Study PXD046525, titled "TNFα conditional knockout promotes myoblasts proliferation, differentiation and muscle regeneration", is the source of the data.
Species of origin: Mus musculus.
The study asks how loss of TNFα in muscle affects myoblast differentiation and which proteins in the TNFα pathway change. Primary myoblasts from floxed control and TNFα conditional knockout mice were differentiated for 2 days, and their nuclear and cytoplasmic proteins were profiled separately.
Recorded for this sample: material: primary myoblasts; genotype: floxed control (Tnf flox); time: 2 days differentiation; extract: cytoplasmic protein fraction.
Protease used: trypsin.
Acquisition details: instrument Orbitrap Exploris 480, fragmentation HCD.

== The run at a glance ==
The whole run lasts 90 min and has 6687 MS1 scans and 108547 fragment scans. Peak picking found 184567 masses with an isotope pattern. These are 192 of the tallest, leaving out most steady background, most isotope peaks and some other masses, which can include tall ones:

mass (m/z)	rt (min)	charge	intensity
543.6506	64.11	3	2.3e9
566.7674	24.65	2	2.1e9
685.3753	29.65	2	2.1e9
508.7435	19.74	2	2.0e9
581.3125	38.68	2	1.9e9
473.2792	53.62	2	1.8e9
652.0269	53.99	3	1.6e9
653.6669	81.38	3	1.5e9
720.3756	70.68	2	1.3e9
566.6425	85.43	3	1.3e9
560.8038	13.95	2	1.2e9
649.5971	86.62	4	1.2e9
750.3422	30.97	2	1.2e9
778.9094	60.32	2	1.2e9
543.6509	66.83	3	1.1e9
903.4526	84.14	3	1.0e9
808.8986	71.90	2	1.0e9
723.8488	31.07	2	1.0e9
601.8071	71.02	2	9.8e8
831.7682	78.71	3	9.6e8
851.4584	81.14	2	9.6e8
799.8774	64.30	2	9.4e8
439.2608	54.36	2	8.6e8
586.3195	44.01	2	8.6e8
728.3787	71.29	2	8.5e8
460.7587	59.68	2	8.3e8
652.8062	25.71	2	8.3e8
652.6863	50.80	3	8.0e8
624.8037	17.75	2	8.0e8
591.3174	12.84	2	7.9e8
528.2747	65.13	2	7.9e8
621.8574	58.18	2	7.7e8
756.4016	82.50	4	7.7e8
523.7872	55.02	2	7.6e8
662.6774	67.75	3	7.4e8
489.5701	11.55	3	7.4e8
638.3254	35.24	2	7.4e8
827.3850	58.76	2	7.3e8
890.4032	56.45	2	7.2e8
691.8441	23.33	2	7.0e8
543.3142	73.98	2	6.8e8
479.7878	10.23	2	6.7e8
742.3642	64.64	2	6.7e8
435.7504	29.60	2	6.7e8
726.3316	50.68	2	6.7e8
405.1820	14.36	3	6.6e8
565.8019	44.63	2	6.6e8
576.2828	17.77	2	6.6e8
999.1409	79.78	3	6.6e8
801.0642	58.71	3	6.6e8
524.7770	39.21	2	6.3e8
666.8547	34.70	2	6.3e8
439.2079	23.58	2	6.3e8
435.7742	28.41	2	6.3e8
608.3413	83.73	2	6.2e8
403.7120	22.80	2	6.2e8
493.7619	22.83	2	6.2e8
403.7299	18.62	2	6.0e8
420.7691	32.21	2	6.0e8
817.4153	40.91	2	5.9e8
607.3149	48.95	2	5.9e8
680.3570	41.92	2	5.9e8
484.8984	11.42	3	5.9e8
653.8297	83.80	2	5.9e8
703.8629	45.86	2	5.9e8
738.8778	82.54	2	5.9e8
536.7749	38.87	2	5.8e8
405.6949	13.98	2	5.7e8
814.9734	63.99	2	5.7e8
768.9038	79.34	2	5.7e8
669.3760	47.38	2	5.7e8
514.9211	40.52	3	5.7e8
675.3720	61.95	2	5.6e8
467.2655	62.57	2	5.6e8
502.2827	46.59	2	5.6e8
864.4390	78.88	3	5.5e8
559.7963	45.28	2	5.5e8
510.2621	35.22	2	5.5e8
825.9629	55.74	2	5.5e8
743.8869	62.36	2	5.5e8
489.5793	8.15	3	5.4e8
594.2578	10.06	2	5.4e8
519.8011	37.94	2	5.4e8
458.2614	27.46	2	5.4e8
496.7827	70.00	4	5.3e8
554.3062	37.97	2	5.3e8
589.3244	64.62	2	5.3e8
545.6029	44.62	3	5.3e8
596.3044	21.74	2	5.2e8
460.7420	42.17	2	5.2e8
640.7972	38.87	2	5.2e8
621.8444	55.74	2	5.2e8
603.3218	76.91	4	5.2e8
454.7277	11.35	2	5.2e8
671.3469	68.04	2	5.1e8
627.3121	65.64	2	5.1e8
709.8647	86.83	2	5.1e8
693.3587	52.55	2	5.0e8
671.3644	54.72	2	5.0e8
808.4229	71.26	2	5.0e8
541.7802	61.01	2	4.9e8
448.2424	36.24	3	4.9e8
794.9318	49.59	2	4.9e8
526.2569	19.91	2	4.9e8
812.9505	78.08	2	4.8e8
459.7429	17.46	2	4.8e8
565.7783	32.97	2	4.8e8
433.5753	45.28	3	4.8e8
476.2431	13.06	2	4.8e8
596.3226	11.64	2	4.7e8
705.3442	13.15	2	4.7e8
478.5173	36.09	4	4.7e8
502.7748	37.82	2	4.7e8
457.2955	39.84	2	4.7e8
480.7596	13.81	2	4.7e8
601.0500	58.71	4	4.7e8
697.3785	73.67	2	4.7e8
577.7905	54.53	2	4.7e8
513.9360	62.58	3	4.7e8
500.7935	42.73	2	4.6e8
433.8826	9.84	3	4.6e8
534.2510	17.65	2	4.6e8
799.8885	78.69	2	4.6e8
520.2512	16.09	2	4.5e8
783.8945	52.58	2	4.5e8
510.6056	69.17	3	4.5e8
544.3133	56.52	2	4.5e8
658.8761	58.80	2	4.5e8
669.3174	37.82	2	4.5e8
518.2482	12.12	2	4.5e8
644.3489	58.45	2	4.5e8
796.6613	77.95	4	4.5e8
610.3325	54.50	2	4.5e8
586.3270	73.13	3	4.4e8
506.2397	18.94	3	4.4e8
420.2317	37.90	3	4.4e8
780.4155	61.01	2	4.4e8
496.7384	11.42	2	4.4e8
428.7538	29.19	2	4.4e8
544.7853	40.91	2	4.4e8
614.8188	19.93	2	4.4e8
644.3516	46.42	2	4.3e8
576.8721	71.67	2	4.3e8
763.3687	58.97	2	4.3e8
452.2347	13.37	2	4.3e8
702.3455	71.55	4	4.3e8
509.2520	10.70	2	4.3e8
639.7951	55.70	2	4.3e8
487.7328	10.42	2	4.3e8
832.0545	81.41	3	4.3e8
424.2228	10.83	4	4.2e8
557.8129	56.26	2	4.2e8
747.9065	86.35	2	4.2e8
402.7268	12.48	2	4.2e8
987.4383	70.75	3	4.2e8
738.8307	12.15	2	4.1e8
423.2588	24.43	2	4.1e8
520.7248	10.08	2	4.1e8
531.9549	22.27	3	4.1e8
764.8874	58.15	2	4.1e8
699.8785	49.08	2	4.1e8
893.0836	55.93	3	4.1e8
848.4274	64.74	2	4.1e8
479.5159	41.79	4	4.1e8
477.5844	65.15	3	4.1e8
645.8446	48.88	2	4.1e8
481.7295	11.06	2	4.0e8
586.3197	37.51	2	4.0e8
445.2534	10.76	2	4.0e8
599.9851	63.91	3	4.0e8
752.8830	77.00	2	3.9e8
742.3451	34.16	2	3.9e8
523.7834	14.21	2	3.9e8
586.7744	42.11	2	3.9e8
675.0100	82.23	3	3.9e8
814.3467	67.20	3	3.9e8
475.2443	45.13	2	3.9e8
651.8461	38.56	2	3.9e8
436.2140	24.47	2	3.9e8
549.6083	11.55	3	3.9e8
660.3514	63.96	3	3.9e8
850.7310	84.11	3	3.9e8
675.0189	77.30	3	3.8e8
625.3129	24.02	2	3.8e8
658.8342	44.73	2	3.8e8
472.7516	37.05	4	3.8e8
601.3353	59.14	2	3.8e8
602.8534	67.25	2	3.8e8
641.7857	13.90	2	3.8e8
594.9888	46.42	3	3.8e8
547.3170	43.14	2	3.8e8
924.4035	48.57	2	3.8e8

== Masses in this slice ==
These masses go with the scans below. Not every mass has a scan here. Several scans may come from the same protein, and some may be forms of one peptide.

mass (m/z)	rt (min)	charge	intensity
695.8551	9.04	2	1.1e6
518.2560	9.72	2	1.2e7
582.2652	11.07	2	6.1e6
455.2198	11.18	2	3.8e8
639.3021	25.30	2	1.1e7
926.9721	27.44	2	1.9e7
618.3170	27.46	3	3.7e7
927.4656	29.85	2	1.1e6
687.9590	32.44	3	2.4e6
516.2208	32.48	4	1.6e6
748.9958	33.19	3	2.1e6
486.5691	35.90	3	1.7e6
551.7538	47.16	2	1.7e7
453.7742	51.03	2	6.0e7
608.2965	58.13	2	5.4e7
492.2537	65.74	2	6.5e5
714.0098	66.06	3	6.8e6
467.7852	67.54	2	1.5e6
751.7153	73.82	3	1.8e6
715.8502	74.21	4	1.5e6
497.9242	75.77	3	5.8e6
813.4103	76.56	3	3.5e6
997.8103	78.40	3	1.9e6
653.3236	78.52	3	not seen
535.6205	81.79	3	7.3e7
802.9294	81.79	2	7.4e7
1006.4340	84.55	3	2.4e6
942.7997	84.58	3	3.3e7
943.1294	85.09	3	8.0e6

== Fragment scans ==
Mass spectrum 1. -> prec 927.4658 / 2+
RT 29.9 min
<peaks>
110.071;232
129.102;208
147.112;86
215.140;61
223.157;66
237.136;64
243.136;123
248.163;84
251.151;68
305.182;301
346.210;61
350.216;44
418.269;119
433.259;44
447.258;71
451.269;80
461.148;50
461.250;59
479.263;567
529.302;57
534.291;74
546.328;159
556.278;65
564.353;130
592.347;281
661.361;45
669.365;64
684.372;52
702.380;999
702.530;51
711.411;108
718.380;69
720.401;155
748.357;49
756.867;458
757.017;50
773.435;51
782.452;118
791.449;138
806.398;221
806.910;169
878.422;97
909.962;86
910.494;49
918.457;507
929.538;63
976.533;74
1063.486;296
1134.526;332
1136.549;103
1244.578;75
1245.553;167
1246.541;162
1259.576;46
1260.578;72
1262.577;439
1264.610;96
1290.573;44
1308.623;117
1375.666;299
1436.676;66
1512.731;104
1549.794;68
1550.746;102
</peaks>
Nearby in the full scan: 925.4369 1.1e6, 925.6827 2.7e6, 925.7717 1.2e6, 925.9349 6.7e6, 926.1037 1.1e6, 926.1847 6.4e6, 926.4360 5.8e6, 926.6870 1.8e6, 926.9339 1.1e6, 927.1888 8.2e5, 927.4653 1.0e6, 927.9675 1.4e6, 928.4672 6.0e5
Fragment matches:
ion	m/z
y1	147.11
y2	248.16
y3	305.18
y4	418.27
y5	546.33
y6	661.36
y7	718.38
y10	1063.49
y11	1134.53
y12	1262.58
y13	1375.67
y14	1512.73
y14^2	756.87
y15^2	806.40
b2	243.14
b4	479.26
b5	592.35
b6	720.40
b7	791.45
b9	976.53
b10	1136.55
b12	1308.62
b13	1436.68
y1-H2O	129.10
y5-NH3	529.30
y12-H2O	1244.58
y12-NH3	1245.55
y14-NH3^2	748.36
b4-H2O	461.25
b6-H2O	702.38
b7-H2O	773.44
b12-H2O	1290.57
a2	215.14
a4	451.27
a5	564.35
prec-H2O^2	918.46
internal HI-CO	223.16
internal VH	237.14
internal HI	251.15
internal QC[Carbamidomethyl]GN[Deamidated]	461.15
H immonium	110.07
Candidate sequences:
1. EIVHIQAGQC[Carbamidomethyl]GN[Deamidated]QIGTK | confident, 99%

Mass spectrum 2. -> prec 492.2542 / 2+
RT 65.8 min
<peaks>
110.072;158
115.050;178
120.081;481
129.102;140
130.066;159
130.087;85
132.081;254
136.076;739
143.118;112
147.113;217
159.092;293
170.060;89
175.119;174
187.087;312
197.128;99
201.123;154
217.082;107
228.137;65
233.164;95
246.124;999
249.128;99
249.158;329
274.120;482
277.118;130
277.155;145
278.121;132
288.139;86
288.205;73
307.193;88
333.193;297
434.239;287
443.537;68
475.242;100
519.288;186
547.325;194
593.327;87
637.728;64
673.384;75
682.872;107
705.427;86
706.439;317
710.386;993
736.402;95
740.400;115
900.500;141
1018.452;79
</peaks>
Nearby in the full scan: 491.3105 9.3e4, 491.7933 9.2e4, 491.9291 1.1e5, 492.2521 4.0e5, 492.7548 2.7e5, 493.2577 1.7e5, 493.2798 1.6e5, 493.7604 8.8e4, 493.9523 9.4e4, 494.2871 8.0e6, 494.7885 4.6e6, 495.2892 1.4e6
Fragment matches:
ion	m/z
y1	147.11
y2	333.19
y3	434.24
y4	547.33
y5	710.39
b2	274.12
y1-H2O	129.10
y1-NH3	130.09
a2	246.12
internal YL-CO	249.16
internal YL	277.16
Y immonium	136.08
W immonium	159.09
Candidate sequences:
1. SWYLTWK | confident, 99%

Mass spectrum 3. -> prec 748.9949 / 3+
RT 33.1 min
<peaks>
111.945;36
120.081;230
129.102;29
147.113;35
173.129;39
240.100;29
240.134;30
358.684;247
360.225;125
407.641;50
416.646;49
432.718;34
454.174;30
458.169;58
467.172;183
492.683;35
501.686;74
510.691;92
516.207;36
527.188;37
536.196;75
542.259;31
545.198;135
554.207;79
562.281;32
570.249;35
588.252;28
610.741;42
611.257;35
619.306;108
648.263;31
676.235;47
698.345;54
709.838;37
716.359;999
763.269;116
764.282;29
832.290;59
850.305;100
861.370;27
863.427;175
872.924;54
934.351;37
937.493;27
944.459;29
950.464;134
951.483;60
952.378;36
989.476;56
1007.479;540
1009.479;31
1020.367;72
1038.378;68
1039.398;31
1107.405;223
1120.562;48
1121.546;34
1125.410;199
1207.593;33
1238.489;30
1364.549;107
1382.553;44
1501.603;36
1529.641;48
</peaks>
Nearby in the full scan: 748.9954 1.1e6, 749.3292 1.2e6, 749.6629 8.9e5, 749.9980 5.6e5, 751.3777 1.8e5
Fragment matches:
ion	m/z
y1	147.11
y4	360.23
y6	562.28
y7	619.31
y8	716.36
y8^2	358.68
y9	863.43
y10	950.46
y11	1007.48
y12	1120.56
y13	1207.59
y15^2	698.35
b4	516.21
b5	676.24
b6	763.27
b7	850.31
b9	1038.38
b10	1125.41
b11	1238.49
b12^2	648.26
b13	1382.55
b14	1529.64
y1-H2O	129.10
y11-H2O	989.48
b7-H2O	832.29
b7-H2O^2	416.65
b8-H2O^2	467.17
b9-H2O	1020.37
b9-H2O^2	510.69
b10-H2O	1107.41
b10-H2O^2	554.21
b11-H2O^2	610.74
b13-H2O	1364.55
F immonium	120.08
Candidate sequences:
1. RDDEC[Carbamidomethyl]SSTSSLGSFPGSDGGVK | confident, 99%

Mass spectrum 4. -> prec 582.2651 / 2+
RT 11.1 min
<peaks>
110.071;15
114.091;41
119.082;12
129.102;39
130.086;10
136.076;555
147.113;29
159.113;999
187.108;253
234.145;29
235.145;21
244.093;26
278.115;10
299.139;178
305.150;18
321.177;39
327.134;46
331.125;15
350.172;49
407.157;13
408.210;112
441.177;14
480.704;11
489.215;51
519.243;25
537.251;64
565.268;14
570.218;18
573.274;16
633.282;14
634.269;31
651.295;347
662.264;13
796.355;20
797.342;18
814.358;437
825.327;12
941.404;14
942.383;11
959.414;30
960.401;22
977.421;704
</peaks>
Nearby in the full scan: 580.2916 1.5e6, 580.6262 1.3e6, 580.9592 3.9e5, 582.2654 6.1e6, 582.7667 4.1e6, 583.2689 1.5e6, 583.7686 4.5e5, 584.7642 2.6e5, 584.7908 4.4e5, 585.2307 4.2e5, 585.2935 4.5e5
Fragment matches:
ion	m/z
y1	147.11
y2	234.15
y3	321.18
y4	408.21
y5	537.25
y6	651.30
y7	814.36
y8	977.42
y8^2	489.22
b2	187.11
b3	350.17
y1-H2O	129.10
y1-NH3	130.09
y5-H2O	519.24
y6-H2O	633.28
y6-NH3	634.27
y7-H2O	796.36
y8-H2O	959.41
y8-NH3	960.40
y8-NH3^2	480.70
a2	159.11
internal NE	244.09
internal YN	278.12
internal YY-CO	299.14
internal YY	327.13
internal NES	331.13
internal YNE	407.16
internal YYN	441.18
internal YYNE	570.22
Y immonium	136.08
Candidate sequences:
1. SVYYNESSSK | confident, 99%

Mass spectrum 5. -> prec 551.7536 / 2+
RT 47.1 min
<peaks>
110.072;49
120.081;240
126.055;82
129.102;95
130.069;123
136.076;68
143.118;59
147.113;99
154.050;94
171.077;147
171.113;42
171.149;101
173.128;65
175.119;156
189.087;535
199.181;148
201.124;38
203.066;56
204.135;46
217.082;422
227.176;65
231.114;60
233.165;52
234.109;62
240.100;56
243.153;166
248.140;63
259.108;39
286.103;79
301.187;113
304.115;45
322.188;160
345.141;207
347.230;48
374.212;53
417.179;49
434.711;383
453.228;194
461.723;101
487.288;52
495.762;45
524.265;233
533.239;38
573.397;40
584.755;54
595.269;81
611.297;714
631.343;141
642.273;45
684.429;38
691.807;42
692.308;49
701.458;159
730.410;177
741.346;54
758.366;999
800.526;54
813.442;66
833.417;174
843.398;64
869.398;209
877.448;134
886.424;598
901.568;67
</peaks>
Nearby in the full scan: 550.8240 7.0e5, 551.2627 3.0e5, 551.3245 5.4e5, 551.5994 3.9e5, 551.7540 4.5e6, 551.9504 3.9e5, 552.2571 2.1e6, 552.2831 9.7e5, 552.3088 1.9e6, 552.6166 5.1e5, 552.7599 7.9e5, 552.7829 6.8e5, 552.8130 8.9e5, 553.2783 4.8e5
Fragment matches:
ion	m/z
y1	175.12
y2	322.19
y3	453.23
y4	524.27
y5	611.30
y6	758.37
y7	886.42
b2	217.08
b3	345.14
y6-NH3	741.35
y7-NH3	869.40
y7-H2O^2	434.71
a2	189.09
F immonium	120.08
Candidate sequences:
1. SEQFSAMFR | confident, 99%

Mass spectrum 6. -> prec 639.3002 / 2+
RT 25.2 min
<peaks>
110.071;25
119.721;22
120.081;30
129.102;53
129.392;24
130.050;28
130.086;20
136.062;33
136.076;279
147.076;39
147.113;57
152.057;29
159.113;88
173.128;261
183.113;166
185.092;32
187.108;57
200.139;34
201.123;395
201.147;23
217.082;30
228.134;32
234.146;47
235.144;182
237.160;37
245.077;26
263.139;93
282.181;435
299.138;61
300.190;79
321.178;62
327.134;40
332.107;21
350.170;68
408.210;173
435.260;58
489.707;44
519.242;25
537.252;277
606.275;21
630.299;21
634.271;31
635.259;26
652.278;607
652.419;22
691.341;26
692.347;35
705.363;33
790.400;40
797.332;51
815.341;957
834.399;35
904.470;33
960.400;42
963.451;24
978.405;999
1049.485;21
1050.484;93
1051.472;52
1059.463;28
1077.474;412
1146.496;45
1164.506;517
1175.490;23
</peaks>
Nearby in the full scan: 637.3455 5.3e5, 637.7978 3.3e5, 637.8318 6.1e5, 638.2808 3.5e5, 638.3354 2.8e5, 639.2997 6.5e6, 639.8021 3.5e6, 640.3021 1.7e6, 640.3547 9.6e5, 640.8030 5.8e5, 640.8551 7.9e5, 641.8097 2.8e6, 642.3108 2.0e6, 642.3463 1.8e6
Compared with scan 4, this peptide measures about 114.07 Da heavier. Recurring here: scan 4's y1, y2, y3, y4 and y5.
Fragment matches:
ion	m/z
y1	147.11
y2	234.15
y3	321.18
y4	408.21
y5	537.25
y6	652.28
y7	815.34
y8	978.41
y8^2	489.71
y9	1077.47
y10	1164.51
b2	201.12
b3	300.19
y1-H2O	129.10
y1-NH3	130.09
y5-H2O	519.24
y6-H2O	634.27
y7-H2O	797.33
y8-H2O	960.40
y9-H2O	1059.46
y10-H2O	1146.50
b2-H2O	183.11
b3-H2O	282.18
a2	173.13
prec-H2O^2	630.30
internal SV-CO	159.11
internal SV	187.11
internal ES	217.08
internal VY-CO	235.14
internal N[Deamidated]E	245.08
internal VY	263.14
internal YY-CO	299.14
internal YY	327.13
internal N[Deamidated]ES	332.11
internal SVY	350.17
Y immonium	136.08
Candidate sequences:
1. ISVYYN[Deamidated]ESSSK | confident, 99%

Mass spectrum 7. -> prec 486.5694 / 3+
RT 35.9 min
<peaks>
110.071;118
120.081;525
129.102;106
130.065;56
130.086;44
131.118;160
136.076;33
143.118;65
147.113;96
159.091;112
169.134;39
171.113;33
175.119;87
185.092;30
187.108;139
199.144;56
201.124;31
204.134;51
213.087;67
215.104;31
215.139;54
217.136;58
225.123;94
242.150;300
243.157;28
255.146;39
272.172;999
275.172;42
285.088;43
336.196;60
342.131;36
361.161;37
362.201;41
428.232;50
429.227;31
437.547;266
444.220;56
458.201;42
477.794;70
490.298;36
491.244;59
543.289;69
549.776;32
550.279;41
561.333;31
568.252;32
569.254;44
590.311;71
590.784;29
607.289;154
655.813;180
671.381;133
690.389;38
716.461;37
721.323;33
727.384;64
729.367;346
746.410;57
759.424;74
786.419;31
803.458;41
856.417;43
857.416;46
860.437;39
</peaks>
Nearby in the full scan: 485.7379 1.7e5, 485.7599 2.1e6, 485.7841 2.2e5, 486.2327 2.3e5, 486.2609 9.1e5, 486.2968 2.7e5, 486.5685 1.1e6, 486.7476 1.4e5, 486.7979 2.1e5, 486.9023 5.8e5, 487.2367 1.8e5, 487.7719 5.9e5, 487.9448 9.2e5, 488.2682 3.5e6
Fragment matches:
ion	m/z
y1	147.11
y2	204.13
y3	275.17
y4	362.20
y5	491.24
y6	590.31
y7	727.38
y8	856.42
y10^2	549.78
y11^2	607.29
y12^2	655.81
y12^3	437.55
y1-H2O	129.10
y1-NH3	130.09
y2-NH3	187.11
a2	217.14
internal PDE	342.13
H immonium	110.07
F immonium	120.08
y10^2 M+1	550.28
y8 M+1	857.42
Candidate sequences:
1. FPDELEHVESAGK | confident, 99%
Probable co-eluting peptide: IQWVGDPR/2 at m/z 485.76, with y1 175.12, b2 242.15, y2 272.17, b3 428.23, y4 444.22, y5 543.29, y6 729.37

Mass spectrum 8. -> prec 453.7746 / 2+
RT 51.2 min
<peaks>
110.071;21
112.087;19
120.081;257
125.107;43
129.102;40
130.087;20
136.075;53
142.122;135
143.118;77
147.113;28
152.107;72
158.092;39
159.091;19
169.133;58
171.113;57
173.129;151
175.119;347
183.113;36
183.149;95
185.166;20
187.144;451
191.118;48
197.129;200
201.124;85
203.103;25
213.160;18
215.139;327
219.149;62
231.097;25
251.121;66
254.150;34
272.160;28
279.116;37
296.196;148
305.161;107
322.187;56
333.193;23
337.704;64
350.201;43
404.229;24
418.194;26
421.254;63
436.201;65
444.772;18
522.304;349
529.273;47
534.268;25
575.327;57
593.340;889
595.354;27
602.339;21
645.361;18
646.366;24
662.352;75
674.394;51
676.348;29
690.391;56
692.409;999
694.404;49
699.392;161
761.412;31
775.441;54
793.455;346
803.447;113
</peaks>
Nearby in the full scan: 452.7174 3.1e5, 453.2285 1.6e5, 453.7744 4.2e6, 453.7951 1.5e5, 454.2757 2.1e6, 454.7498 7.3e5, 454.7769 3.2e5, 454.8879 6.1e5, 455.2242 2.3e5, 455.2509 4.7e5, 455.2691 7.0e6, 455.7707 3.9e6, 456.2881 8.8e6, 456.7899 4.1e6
Fragment matches:
ion	m/z
y1	175.12
y2	322.19
y3	421.25
y4	522.30
y5	593.34
y6	692.41
y7	793.46
b2	215.14
y1-NH3	158.09
y2-NH3	305.16
y3-NH3	404.23
y5-H2O	575.33
y6-H2O	674.39
y6-H2O^2	337.70
y7-H2O	775.44
b2-H2O	197.13
b3-H2O	296.20
a2	187.14
prec-H2O^2	444.77
internal VA-CO	143.12
internal VA	171.11
internal TV-CO	173.13
internal TV-H2O	183.11
internal TV	201.12
internal TVA-H2O	254.15
internal TVA	272.16
R-NH3 immonium	112.09
F immonium	120.08
Candidate sequences:
1. LTVATVFR | confident, 99%

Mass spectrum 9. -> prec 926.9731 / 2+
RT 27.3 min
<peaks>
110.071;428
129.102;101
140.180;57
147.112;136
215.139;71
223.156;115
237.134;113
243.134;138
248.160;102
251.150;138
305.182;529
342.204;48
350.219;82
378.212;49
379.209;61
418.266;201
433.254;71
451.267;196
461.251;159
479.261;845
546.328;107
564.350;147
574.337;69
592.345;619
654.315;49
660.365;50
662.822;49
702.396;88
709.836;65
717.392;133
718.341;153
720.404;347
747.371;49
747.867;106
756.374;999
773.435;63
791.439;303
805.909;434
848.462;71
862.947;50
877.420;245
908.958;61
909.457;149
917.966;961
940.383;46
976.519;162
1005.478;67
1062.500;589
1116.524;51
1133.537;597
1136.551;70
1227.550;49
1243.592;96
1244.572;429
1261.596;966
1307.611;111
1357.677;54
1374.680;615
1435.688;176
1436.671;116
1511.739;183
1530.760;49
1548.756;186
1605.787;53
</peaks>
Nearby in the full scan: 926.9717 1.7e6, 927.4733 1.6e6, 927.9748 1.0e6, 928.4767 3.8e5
Compared with scan 1, this peptide measures about 0.99 Da lighter. Recurring here: scan 1's b7, b9, b10, y1, y2, y3, y4 and y5. Shifted by that mass: that scan's b12 to 1307.61, b13 to 1435.69, y6 to 660.37, y7 to 717.39, y10 to 1062.50.
Fragment matches:
ion	m/z
y1	147.11
y2	248.16
y3	305.18
y4	418.27
y5	546.33
y6	660.37
y7	717.39
y8	877.42
y9	1005.48
y10	1062.50
y11	1133.54
y12	1261.60
y13	1374.68
y14	1511.74
y14^2	756.37
y15^2	805.91
b2	243.13
b3	342.20
b4	479.26
b5	592.35
b6	720.40
b7	791.44
b8	848.46
b9	976.52
b10	1136.55
b12	1307.61
b12^2	654.32
b13	1435.69
b13^2	718.34
b14	1548.76
b15	1605.79
y1-H2O	129.10
y12-H2O	1243.59
y12-NH3	1244.57
y14-H2O^2	747.37
y14-NH3^2	747.87
b4-H2O	461.25
b5-H2O	574.34
b6-H2O	702.40
b7-H2O	773.44
b14-H2O	1530.76
a2	215.14
a4	451.27
a5	564.35
prec-H2O^2	917.97
internal HI-CO	223.16
internal VH	237.13
internal HI	251.15
internal IVH	350.22
internal HIQ	379.21
H immonium	110.07
Candidate sequences:
1. EIVHIQAGQC[Carbamidomethyl]GNQIGTK | confident, 99%

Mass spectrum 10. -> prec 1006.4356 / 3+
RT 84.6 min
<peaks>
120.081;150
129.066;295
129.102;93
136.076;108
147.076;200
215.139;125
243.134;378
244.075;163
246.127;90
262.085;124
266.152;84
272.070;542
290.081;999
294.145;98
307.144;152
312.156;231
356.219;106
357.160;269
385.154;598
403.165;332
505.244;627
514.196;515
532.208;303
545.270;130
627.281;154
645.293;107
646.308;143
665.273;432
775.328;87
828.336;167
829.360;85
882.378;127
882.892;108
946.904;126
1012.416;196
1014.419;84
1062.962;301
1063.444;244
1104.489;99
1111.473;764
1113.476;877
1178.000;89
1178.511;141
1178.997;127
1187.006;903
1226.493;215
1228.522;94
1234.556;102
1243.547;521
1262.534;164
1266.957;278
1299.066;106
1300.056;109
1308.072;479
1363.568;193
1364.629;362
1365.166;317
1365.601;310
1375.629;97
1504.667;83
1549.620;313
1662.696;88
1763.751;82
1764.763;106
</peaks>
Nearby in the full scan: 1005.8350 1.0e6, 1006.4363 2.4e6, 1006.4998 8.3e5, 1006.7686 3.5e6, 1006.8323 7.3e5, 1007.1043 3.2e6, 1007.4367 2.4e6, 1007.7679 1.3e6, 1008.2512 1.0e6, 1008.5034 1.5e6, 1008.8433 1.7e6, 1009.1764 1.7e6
Fragment matches:
ion	m/z
y2	307.14
y4	505.24
y5	665.27
y6	828.34
y7	1014.42
y8	1111.47
y9	1226.49
y10	1363.57
y12	1549.62
y13	1662.70
y14	1763.75
y14^2	882.38
y15^2	946.90
y16^2	1012.42
y17^2	1062.96
y18^2	1113.48
y19^2	1187.01
y20^2	1243.55
y21^2	1308.07
y22^2	1364.63
b2	290.08
b3	403.17
b4	532.21
b5	645.29
y1-H2O	129.10
y19-H2O^2	1178.00
y20-H2O^2	1234.56
y21-H2O^2	1299.07
b2-H2O	272.07
b3-H2O	385.15
b4-H2O	514.20
b5-H2O	627.28
a2	262.09
internal TL	215.14
internal IE	243.13
internal IEL	356.22
F immonium	120.08
Y immonium	136.08
y19-H2O^2 M+1	1178.51
y14 M+1	1764.76
Candidate sequences:
1. EC[Carbamidomethyl]IELFTTMETLGEHDPWYC[Carbamidomethyl]PTC[Carbamidomethyl]K | confident, 99%

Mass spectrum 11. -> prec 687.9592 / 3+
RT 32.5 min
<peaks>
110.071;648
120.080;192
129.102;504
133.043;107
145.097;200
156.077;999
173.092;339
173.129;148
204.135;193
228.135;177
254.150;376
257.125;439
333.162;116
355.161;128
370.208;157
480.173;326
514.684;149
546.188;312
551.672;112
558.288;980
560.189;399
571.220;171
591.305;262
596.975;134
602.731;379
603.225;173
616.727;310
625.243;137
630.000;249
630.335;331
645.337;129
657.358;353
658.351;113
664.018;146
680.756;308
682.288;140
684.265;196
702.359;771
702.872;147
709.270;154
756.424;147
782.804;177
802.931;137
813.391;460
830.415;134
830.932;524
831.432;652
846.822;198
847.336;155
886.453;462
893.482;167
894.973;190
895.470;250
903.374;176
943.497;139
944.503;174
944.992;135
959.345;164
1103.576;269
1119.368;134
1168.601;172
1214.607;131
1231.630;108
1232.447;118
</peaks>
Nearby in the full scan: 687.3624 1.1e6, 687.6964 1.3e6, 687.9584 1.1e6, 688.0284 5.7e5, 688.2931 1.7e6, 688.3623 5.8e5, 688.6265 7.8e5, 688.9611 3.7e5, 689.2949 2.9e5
Fragment matches:
ion	m/z
y1	156.08
y2	257.13
y3	370.21
y5	645.34
y6	702.36
y7	830.42
y8	943.50
b7	959.35
b7^2	480.17
b8	1119.37
b8^2	560.19
b9	1232.45
b9^2	616.73
b10^2	680.76
b11^2	709.27
b12^2	782.80
b13^2	846.82
b14^2	903.37
y7-NH3	813.39
b8-NH3^2	551.67
prec-NH3^3	682.29
H immonium	110.07
F immonium	120.08
C(cam) immonium	133.04
Candidate sequences:
1. KEC[Carbamidomethyl]EHC[Carbamidomethyl]DC[Carbamidomethyl]LQGFQLTH | confident, 99%

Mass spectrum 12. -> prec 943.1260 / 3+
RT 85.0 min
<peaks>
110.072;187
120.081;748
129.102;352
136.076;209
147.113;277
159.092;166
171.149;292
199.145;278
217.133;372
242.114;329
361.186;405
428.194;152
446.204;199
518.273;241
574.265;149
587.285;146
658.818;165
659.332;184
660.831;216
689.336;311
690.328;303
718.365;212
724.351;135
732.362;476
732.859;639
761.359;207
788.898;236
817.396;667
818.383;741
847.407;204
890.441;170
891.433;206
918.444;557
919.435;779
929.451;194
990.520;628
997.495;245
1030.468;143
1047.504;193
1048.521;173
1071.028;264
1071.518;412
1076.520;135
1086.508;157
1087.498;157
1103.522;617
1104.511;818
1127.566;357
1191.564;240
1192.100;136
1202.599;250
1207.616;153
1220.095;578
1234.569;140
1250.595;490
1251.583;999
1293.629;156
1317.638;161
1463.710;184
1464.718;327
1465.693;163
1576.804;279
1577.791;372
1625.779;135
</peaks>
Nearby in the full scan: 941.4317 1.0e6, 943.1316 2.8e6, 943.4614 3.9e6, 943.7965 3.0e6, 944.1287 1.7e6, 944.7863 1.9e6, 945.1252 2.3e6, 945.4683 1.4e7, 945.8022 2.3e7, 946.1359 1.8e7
Fragment matches:
ion	m/z
y1	147.11
y4	518.27
y6	690.33
y7	761.36
y8	818.38
y9	919.44
y10	1047.50
y11	1104.51
y12	1251.58
y15	1625.78
y18^2	997.50
y19^2	1071.03
y20^2	1127.57
y21^2	1191.56
y22^2	1220.10
y23^2	1293.63
b3	242.11
b5	446.20
b6	574.27
b9	990.52
b11	1202.60
b12^2	658.82
b13	1463.71
b13^2	732.36
b14	1576.80
b14^2	788.90
y1-H2O	129.10
y10-NH3	1030.47
y11-H2O	1086.51
y11-NH3	1087.50
y12-NH3	1234.57
b5-H2O	428.19
b8-NH3	817.40
internal PDNFI	587.29
F immonium	120.08
W immonium	159.09
b13^2 M+1	732.86
b13 M+1	1464.72
Candidate sequences:
1. SGPFGQLFRPDNFIFGQTGAGN[Deamidated]NWAK | fairly confident, 90%

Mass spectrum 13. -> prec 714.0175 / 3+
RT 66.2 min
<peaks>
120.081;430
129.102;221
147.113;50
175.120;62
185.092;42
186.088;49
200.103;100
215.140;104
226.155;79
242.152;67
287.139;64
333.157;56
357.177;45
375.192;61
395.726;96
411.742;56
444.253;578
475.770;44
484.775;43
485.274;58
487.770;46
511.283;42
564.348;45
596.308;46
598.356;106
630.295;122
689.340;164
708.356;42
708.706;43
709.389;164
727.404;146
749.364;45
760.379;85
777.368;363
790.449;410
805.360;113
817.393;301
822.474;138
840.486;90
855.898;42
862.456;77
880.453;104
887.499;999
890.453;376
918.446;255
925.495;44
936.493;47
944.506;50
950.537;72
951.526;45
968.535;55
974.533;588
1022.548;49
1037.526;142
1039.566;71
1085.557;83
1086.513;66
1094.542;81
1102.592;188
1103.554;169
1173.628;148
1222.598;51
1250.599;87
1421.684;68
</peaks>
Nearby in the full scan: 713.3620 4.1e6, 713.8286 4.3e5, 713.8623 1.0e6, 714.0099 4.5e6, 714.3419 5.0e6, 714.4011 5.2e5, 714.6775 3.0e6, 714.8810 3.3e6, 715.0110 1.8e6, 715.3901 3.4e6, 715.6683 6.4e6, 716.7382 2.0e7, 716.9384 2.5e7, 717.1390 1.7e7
Fragment matches:
ion	m/z
y1	147.11
y6	689.34
y7	760.38
y8	817.39
y9	918.45
y12	1250.60
b5	630.30
b6	777.37
b7	890.45
b8	1037.53
b9	1094.54
b10	1222.60
y1-H2O	129.10
y11-NH3	1086.51
a7	862.46
internal GAG	186.09
internal FGQ	333.16
F immonium	120.08
Candidate sequences:
1. FRPDNFIFGQTGAGNNWAK | confident, 99%

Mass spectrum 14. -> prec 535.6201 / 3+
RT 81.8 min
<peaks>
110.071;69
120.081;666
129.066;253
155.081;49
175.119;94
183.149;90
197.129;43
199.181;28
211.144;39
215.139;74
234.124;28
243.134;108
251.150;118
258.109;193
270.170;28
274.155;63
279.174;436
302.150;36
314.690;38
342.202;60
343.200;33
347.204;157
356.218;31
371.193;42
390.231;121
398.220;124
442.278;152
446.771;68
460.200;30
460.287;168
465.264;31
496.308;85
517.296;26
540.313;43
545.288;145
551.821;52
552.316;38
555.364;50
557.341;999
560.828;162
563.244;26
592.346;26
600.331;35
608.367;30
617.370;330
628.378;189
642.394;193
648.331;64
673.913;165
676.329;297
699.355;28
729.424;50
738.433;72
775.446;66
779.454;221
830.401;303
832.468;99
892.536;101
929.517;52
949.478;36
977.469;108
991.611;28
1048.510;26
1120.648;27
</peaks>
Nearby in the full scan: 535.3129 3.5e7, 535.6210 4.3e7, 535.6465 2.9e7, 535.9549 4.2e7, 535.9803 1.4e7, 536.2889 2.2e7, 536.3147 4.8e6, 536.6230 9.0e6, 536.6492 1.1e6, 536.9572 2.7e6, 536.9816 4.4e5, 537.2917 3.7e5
Fragment matches:
ion	m/z
y1	175.12
y3	347.20
y4	460.29
y5	557.34
y5^2	279.17
y6	628.38
y6^2	314.69
y7	775.45
y8	832.47
y9	929.52
y9^2	465.26
b2	251.15
b3	398.22
b4	545.29
b5	676.33
b7	830.40
b8	977.47
b9	1048.51
y4-H2O	442.28
y5-NH3	540.31
y5-H2O^2	270.17
a4	517.30
a5	648.33
a8	949.48
internal PG	155.08
internal PL-CO	183.15
internal LT-H2O	197.13
internal PL	211.14
internal LT	215.14
internal PGF	302.15
internal HFFM	563.24
H immonium	110.07
F immonium	120.08
Candidate sequences:
1. LHFFMPGFAPLTAR | confident, 99%

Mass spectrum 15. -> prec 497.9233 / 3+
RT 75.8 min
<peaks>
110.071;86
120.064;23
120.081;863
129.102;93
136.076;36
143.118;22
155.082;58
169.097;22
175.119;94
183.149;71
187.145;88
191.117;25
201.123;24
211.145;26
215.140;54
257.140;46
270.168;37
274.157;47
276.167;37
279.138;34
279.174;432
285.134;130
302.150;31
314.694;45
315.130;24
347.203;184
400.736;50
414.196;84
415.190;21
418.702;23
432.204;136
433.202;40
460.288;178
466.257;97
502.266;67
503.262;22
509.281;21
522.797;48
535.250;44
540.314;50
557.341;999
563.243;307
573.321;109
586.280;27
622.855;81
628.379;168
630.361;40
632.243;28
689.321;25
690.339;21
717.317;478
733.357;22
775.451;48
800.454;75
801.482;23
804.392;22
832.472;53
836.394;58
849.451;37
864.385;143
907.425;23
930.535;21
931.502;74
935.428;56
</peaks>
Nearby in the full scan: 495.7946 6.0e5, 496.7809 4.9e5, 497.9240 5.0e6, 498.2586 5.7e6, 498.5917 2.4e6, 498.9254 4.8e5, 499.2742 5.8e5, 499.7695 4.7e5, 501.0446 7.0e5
Compared with scan 14, the neutral mass is about 113.09 Da lighter. The peaks in common include that scan's y3, y4, y5, y5^2, y6, y6^2, y7 and y8. Shifted by that mass: scan 14's b3 to 285.13 (b2 here), b4 to 432.20 (b3 here), b5 to 563.24 (b4 here), b7 to 717.32 (b6 here), b8 to 864.39 (b7 here).
Fragment matches:
ion	m/z
y1	175.12
y3	347.20
y4	460.29
y5	557.34
y5^2	279.17
y6	628.38
y6^2	314.69
y7	775.45
y8	832.47
b2	285.13
b3	432.20
b4	563.24
b6	717.32
b7	864.39
b8	935.43
y5-NH3	540.31
y5-H2O^2	270.17
b3-H2O	414.20
a2	257.14
a4	535.25
a6	689.32
a7	836.39
a8	907.43
internal PG	155.08
internal AP	169.10
internal PL-CO	183.15
internal LT-CO	187.15
internal PL	211.15
internal LT	215.14
internal PGF	302.15
H immonium	110.07
F immonium	120.08
Candidate sequences:
1. HFFMPGFAPLTAR | confident, 99%

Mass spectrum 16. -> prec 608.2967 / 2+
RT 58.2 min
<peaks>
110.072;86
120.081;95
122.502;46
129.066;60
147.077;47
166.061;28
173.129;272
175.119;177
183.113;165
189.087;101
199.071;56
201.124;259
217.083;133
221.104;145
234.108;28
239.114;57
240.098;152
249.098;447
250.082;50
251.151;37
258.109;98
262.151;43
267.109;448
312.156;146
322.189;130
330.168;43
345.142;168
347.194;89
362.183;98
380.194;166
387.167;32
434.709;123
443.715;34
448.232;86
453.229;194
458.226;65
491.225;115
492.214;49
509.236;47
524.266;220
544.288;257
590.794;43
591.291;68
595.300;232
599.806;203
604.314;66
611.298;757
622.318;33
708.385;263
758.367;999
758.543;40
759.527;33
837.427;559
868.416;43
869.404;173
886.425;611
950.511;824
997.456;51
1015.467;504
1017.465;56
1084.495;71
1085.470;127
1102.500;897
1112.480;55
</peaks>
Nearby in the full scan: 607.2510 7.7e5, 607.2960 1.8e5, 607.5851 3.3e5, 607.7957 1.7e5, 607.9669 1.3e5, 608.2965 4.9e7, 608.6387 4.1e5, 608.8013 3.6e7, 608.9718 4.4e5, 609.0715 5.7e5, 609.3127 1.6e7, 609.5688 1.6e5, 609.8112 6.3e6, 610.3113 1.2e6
Compared with scan 5, the neutral mass is about 113.09 Da heavier. The peaks in common include that scan's y1, y2, y3, y4, y5, y6 and y7. Shifted by that mass: that scan's b2 to 330.17 (b3 here), b3 to 458.23 (b4 here).
Fragment matches:
ion	m/z
y1	175.12
y2	322.19
y3	453.23
y4	524.27
y5	611.30
y6	758.37
y7	886.43
y7^2	443.72
y8	1015.47
y9	1102.50
b2	201.12
b3	330.17
b4	458.23
y7-H2O	868.42
y7-NH3	869.40
y7-H2O^2	434.71
y8-H2O	997.46
y9-H2O	1084.50
y9-NH3	1085.47
b2-H2O	183.11
b3-H2O	312.16
a2	173.13
internal SE-CO	189.09
internal SE-H2O	199.07
internal SE	217.08
internal EQ-H2O	240.10
internal EQ	258.11
internal SEQ	345.14
F immonium	120.08
Candidate sequences:
1. ISEQFSAMFR | confident, 99%
Probable co-eluting peptide: EHLELFWSR/2 at m/z 608.81, with y2 262.15, b2 267.11, b3 380.19, y3 448.23, b4 509.24, y4 595.30, b5 622.32, y5 708.39, y6 837.43, y7 950.51

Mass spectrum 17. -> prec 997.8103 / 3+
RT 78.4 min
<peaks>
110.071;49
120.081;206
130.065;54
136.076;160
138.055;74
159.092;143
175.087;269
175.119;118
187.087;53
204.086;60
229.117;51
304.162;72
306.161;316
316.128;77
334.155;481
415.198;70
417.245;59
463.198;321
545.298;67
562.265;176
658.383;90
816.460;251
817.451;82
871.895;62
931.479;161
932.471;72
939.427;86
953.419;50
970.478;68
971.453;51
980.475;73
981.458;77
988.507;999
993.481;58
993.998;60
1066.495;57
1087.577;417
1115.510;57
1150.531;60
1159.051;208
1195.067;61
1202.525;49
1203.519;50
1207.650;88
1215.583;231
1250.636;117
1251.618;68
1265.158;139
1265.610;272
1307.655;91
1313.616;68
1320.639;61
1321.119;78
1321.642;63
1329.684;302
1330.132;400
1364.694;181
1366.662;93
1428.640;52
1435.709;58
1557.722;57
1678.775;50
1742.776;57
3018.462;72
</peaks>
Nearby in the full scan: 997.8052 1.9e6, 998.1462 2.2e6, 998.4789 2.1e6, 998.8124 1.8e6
Fragment matches:
ion	m/z
y1	175.12
y2	304.16
y3	417.25
y4	545.30
y5	658.38
y7	816.46
y8	931.48
y9	988.51
y10	1087.58
y11	1250.64
y12	1307.66
y13	1364.69
y14	1435.71
y16	1678.78
y19^2	993.48
y21^2	1115.51
y22^2	1159.05
y23^2	1215.58
b2	334.16
b3	463.20
b4	562.27
b11	1313.62
b12	1428.64
y9-H2O	970.48
y22-NH3^2	1150.53
y25-H2O^2	1320.64
y25-NH3^2	1321.12
a2	306.16
internal EV	229.12
internal WE	316.13
internal WEV	415.20
H immonium	110.07
F immonium	120.08
Y immonium	136.08
W immonium	159.09
Candidate sequences:
1. FWEVISDEHGIDQAGGYVGDSALQLER | confident, 99%

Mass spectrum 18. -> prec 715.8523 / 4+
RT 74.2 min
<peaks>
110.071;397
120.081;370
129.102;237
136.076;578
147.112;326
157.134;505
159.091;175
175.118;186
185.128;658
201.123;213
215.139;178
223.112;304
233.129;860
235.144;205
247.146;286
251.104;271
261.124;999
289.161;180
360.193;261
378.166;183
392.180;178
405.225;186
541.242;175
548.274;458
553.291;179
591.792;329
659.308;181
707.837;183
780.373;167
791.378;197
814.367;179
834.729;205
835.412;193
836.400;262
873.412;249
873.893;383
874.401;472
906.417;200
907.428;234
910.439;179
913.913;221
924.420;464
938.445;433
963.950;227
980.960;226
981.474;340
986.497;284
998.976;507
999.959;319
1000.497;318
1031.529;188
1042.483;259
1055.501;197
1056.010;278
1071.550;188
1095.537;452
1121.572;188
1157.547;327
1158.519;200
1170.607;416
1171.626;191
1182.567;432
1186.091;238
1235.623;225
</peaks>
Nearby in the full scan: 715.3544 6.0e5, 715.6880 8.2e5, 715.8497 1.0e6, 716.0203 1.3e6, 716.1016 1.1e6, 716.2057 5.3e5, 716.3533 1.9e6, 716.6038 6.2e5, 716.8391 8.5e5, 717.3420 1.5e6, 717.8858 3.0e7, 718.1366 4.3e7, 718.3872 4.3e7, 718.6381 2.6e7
Fragment matches:
ion	m/z
y1	147.11
y5	553.29
y8	910.44
y17^2	913.91
y19^2	998.98
y20^2	1055.50
b2	261.12
b3	360.19
b10	1121.57
b11	1235.62
y1-H2O	129.10
y2-NH3	201.12
y7-H2O	835.41
y7-NH3	836.40
a2	233.13
internal VYD	378.17
internal YDL	392.18
H immonium	110.07
Y immonium	136.08
y20^2 M+1	1056.01
Candidate sequences:
1. PYVYDLIAVSNHYGAMGVGHYTAYAK | fairly confident, 85%

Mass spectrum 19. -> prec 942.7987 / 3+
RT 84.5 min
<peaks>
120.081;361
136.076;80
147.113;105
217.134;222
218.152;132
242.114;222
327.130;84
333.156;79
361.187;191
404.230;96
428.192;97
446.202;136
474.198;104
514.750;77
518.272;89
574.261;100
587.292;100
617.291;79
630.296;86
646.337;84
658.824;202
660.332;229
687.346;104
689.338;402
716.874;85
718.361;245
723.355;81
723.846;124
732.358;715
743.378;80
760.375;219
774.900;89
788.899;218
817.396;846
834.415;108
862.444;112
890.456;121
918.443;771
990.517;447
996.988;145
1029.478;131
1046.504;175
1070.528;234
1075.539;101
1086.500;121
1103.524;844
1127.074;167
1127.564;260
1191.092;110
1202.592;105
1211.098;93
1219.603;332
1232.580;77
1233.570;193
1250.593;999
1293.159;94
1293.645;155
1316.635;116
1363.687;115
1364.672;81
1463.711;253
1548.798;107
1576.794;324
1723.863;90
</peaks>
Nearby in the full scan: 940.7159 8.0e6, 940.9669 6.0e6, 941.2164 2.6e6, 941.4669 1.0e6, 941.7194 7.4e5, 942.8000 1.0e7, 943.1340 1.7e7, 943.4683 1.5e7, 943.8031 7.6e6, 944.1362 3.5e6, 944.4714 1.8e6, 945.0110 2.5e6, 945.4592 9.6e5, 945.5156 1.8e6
Relative to scan 12, this peptide measures about 0.98 Da lighter. Shared peaks include scan 12's b11, b12^2, b13, b13^2, b14, b14^2, y1 and y4. Moved by the same mass: scan 12's y6 to 689.34, y7 to 760.38, y8 to 817.40, y9 to 918.44, y10 to 1046.50.
Fragment matches:
ion	m/z
y1	147.11
y2	218.15
y3	404.23
y4	518.27
y6	689.34
y7	760.38
y8	817.40
y9	918.44
y10	1046.50
y11	1103.52
y12	1250.59
y13	1363.69
y18^2	996.99
y19^2	1070.53
y20^2	1127.07
y21^2	1191.09
y22^2	1219.60
b3	242.11
b5	446.20
b6	574.26
b7	687.35
b8	834.42
b9	990.52
b11	1202.59
b12	1316.64
b12^2	658.82
b13	1463.71
b13^2	732.36
b14	1576.79
b14^2	788.90
b15	1723.86
y10-NH3	1029.48
y10-H2O^2	514.75
y11-NH3	1086.50
y12-H2O	1232.58
y12-NH3	1233.57
y12-NH3^2	617.29
y22-NH3^2	1211.10
b5-H2O	428.19
b13-H2O^2	723.36
b13-NH3^2	723.85
a14	1548.80
internal PDN	327.13
internal FGQ	333.16
internal PDNF	474.20
F immonium	120.08
Candidate sequences:
1. SGPFGQLFRPDNFIFGQTGAGNNWAK | confident, 99%

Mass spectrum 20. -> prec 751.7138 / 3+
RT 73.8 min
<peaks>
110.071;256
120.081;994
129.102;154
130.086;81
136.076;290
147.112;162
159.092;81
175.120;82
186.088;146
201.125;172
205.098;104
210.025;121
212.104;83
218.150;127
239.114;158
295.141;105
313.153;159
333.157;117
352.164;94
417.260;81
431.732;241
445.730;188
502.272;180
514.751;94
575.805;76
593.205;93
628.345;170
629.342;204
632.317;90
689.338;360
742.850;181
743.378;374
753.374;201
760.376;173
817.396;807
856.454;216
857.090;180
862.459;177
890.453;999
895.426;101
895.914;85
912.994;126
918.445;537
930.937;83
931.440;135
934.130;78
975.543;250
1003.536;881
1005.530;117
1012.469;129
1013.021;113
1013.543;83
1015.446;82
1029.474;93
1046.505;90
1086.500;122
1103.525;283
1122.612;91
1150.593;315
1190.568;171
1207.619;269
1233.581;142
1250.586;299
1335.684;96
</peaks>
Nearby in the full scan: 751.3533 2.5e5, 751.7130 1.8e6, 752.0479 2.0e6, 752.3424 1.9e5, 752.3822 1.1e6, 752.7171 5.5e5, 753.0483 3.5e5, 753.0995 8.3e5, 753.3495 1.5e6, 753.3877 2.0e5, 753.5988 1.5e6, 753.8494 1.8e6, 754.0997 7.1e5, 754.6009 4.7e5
Against scan 13, this peptide measures about 113.09 Da heavier. Recurring here: scan 13's y1, y6, y7, y8, y9 and y12. Shifted by that mass: that scan's b5 to 743.38 (b6 here), b6 to 890.45 (b7 here), b7 to 1003.54 (b8 here), b8 to 1150.59 (b9 here), b9 to 1207.62 (b10 here).
Fragment matches:
ion	m/z
y1	147.11
y2	218.15
y5	632.32
y6	689.34
y7	760.38
y8	817.40
y9	918.45
y10	1046.51
y11	1103.53
y12	1250.59
b3	417.26
b5	629.34
b6	743.38
b7	890.45
b7^2	445.73
b8	1003.54
b8^2	502.27
b9	1150.59
b9^2	575.81
b10	1207.62
b11	1335.68
y1-H2O	129.10
y1-NH3	130.09
y2-NH3	201.13
y10-NH3	1029.47
y10-H2O^2	514.75
y11-NH3	1086.50
a7	862.46
a8	975.54
a9	1122.61
internal GQ	186.09
internal FG	205.10
internal FGQ	333.16
F immonium	120.08
W immonium	159.09
Candidate sequences:
1. LFRPDNFIFGQTGAGNNWAK | confident, 99%

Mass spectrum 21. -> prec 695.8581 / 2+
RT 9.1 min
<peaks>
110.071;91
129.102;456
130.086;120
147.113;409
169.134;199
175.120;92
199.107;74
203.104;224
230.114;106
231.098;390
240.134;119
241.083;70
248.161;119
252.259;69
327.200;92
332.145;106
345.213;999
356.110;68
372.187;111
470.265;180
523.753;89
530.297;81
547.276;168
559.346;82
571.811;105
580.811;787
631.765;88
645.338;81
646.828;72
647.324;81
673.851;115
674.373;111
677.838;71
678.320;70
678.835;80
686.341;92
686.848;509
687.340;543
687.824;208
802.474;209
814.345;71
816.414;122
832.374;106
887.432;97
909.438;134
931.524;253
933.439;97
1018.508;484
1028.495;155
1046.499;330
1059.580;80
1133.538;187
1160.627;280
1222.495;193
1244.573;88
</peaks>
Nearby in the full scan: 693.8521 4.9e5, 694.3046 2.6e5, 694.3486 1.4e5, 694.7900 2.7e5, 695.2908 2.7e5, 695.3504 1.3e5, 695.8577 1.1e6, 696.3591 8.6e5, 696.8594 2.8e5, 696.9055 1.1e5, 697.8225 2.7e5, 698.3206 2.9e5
Fragment matches:
ion	m/z
y1	147.11
y2	248.16
y3	345.21
y5	559.35
y6	674.37
y7	802.47
y8	931.52
y9	1059.58
y9^2	530.30
y10	1160.63
y10^2	580.81
y11^2	645.34
b2	231.10
b3	332.15
b7	832.37
b9	1046.50
b9^2	523.75
y1-H2O	129.10
y1-NH3	130.09
y3-H2O	327.20
y10-H2O^2	571.81
b7-H2O	814.35
b9-H2O	1028.50
a2	203.10
a9	1018.51
prec-H2O^2	686.85
prec-NH3^2	687.34
internal PT	199.11
internal TQ	230.11
Candidate sequences:
1. TETQEKN[Deamidated]TLPTK | confident, 99%

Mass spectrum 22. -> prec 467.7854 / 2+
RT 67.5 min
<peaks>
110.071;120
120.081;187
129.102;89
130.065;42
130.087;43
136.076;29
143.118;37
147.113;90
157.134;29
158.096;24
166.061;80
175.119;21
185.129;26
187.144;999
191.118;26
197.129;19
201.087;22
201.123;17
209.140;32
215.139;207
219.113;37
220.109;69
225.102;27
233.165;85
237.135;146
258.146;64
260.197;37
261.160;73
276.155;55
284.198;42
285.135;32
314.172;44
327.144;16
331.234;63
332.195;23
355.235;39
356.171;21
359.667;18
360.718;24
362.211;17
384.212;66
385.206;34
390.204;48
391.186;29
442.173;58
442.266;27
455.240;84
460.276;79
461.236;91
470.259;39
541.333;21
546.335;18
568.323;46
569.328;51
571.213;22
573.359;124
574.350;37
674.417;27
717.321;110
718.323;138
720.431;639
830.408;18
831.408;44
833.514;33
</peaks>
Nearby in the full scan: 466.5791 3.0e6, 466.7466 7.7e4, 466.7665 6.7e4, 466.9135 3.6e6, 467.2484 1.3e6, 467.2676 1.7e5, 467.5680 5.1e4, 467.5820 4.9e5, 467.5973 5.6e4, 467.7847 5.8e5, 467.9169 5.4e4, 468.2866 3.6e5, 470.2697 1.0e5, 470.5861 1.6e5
Fragment matches:
ion	m/z
y1	147.11
y2	260.20
y3	331.23
y4	460.28
y5	573.36
y6	720.43
y6^2	360.72
y7	833.51
b2	215.14
b3	362.21
y1-H2O	129.10
y1-NH3	130.09
y4-H2O	442.27
b2-H2O	197.13
a2	187.14
internal AL-CO	157.13
internal AL	185.13
internal EA	201.09
internal LF-CO	233.17
internal LF	261.16
internal LEA	314.17
internal FLE	390.20
F immonium	120.08
Candidate sequences:
1. TLFLEALK | confident, 99%

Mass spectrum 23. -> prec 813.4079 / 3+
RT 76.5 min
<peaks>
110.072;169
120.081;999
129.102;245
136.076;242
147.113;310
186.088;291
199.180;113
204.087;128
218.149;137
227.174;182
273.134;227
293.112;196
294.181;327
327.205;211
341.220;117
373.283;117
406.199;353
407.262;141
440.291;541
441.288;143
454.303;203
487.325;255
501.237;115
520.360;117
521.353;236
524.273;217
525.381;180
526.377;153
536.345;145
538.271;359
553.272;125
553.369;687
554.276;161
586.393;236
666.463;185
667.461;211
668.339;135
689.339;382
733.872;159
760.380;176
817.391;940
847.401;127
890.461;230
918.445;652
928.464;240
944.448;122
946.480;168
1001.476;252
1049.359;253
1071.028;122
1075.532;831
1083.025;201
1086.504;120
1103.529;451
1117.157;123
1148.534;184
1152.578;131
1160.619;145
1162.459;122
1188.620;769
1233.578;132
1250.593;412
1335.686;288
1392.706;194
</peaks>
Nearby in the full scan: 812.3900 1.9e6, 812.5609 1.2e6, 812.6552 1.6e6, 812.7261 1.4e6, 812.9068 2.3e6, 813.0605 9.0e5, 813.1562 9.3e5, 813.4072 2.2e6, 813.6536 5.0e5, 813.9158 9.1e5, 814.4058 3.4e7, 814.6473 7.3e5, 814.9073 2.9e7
Compared with scan 20, the neutral mass is about 185.08 Da heavier. Shared peaks include scan 20's y1, y2, y6, y7, y8, y9, y11 and y12. Shifted by that mass, divided by the ion's charge: scan 20's b6 to 928.46 (b8 here), b7 to 1075.53 (b9 here), b7^2 to 538.27 (b9^2 here), b8 to 1188.62 (b10 here), b9 to 1335.69 (b11 here).
Fragment matches:
ion	m/z
y1	147.11
y2	218.15
y6	689.34
y7	760.38
y8	817.39
y9	918.45
y11	1103.53
y12	1250.59
b2	186.09
b8	928.46
b9	1075.53
b9^2	538.27
b10	1188.62
b11	1335.69
b11^2	668.34
b12	1392.71
y1-H2O	129.10
y11-NH3	1086.50
y12-NH3	1233.58
a10	1160.62
F immonium	120.08
Candidate sequences:
1. GQLFRPDNFIFGQTGAGNNWAK | confident, 99%

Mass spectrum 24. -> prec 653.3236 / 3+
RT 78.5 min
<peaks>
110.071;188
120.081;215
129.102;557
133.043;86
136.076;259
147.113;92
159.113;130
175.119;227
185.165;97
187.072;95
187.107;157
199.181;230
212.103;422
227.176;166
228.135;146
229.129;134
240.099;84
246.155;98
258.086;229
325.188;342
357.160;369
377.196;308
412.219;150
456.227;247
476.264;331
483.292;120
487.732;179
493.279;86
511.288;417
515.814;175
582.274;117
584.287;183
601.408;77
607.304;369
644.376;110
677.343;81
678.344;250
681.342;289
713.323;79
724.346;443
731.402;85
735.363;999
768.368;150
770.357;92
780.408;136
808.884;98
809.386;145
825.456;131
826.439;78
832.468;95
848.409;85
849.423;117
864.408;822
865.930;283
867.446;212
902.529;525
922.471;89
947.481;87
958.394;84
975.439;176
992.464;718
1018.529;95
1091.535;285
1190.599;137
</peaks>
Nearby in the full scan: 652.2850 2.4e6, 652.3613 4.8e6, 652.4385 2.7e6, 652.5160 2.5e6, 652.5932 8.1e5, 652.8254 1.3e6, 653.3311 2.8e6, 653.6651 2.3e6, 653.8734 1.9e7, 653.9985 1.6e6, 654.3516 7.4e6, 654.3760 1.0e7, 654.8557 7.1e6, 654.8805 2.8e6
Fragment matches:
ion	m/z
y1	175.12
y2	246.16
y3	377.20
y4	476.26
y5	607.30
y6	678.34
y7	735.36
y8	864.41
y9	992.46
y10	1091.54
y11	1190.60
y13^2	724.35
b2	187.11
b5	511.29
b7	768.37
b8	867.45
y2-NH3	229.13
y9-NH3	975.44
y9-H2O^2	487.73
b5-H2O	493.28
b8-H2O	849.42
a2	159.11
a5	483.29
internal EG	187.07
internal PN	212.10
internal NL	228.14
internal PNL	325.19
internal PC[Carbamidomethyl]V	357.16
internal SPNL	412.22
internal PC[Carbamidomethyl]VV	456.23
internal PNLPC[Carbamidomethyl]	582.27
internal PC[Carbamidomethyl]VVQ	584.29
internal PNLPC[Carbamidomethyl]V	681.34
C(cam) immonium	133.04
Candidate sequences:
1. VSPNLPC[Carbamidomethyl]VVQEGAMVMAR | fairly confident, 90%

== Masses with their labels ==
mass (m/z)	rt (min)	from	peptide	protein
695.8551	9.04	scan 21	TETQEKN[Deamidated]TLPTK	Tmsb10
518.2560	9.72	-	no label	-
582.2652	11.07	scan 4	SVYYNESSSK	Tubb6
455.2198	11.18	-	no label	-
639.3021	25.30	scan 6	ISVYYN[Deamidated]ESSSK	Tubb6
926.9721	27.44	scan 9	EIVHIQAGQC[Carbamidomethyl]GNQIGTK	Tubb6
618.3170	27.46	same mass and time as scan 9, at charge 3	EIVHIQAGQC[Carbamidomethyl]GNQIGTK	Tubb6
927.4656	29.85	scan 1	EIVHIQAGQC[Carbamidomethyl]GN[Deamidated]QIGTK	Tubb6
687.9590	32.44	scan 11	KEC[Carbamidomethyl]EHC[Carbamidomethyl]DC[Carbamidomethyl]LQGFQLTH	Tubb6
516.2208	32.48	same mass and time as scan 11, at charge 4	KEC[Carbamidomethyl]EHC[Carbamidomethyl]DC[Carbamidomethyl]LQGFQLTH	Tubb6
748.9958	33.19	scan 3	RDDEC[Carbamidomethyl]SSTSSLGSFPGSDGGVK	Usp4
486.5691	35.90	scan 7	FPDELEHVESAGK	Diaph2
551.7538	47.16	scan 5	SEQFSAMFR	Tubb6
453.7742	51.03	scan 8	LTVATVFR	Tubb6 (or a close relative)
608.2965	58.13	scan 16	ISEQFSAMFR	Tubb6
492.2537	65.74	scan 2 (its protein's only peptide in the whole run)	SWYLTWK	Pomgnt1 (rests on one peptide)
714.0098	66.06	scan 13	FRPDNFIFGQTGAGNNWAK	Tubb6
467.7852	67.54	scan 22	TLFLEALK	Diaph2
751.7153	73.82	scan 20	LFRPDNFIFGQTGAGNNWAK	Tubb6
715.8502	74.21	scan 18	PYVYDLIAVSNHYGAMGVGHYTAYAK	Usp4
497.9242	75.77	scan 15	HFFMPGFAPLTAR	Tubb6 (or a close relative)
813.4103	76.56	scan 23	GQLFRPDNFIFGQTGAGNNWAK	Tubb6
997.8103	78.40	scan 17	FWEVISDEHGIDQAGGYVGDSALQLER	Tubb6
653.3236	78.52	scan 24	VSPNLPC[Carbamidomethyl]VVQEGAMVMAR	Pycr3
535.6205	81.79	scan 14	LHFFMPGFAPLTAR	Tubb6 (or a close relative)
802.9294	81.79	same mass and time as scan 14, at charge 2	LHFFMPGFAPLTAR	Tubb6 (or a close relative)
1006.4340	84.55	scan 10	EC[Carbamidomethyl]IELFTTMETLGEHDPWYC[Carbamidomethyl]PTC[Carbamidomethyl]K	Usp4
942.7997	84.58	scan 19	SGPFGQLFRPDNFIFGQTGAGNNWAK	Tubb6
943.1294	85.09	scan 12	SGPFGQLFRPDNFIFGQTGAGN[Deamidated]NWAK	Tubb6

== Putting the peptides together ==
- Scans 1, 4, 5, 6, 8, 9, 11, 12, 13, 14, 15, 16, 17, 19, 20 and 23: 14 peptides of Tubulin beta-6 chain (Tubb6, Q922F4). These scans cover residues 3-57, 78-103, 122-137, 263-276, 311-318 and 381-390 of its 447 residues. 3 of the peptides could also come from a close relative.
- Scans 3, 10 and 18: 3 peptides of Ubiquitin carboxyl-terminal hydrolase 4 (Usp4, P35123). These scans cover residues 779-802, 861-886 and 922-943 of its 962 residues.
- Scans 7 and 22: 2 peptides of Protein diaphanous homolog 2 (Diaph2, O70566). These scans cover residues 891-903 and 997-1004 of its 1098 residues.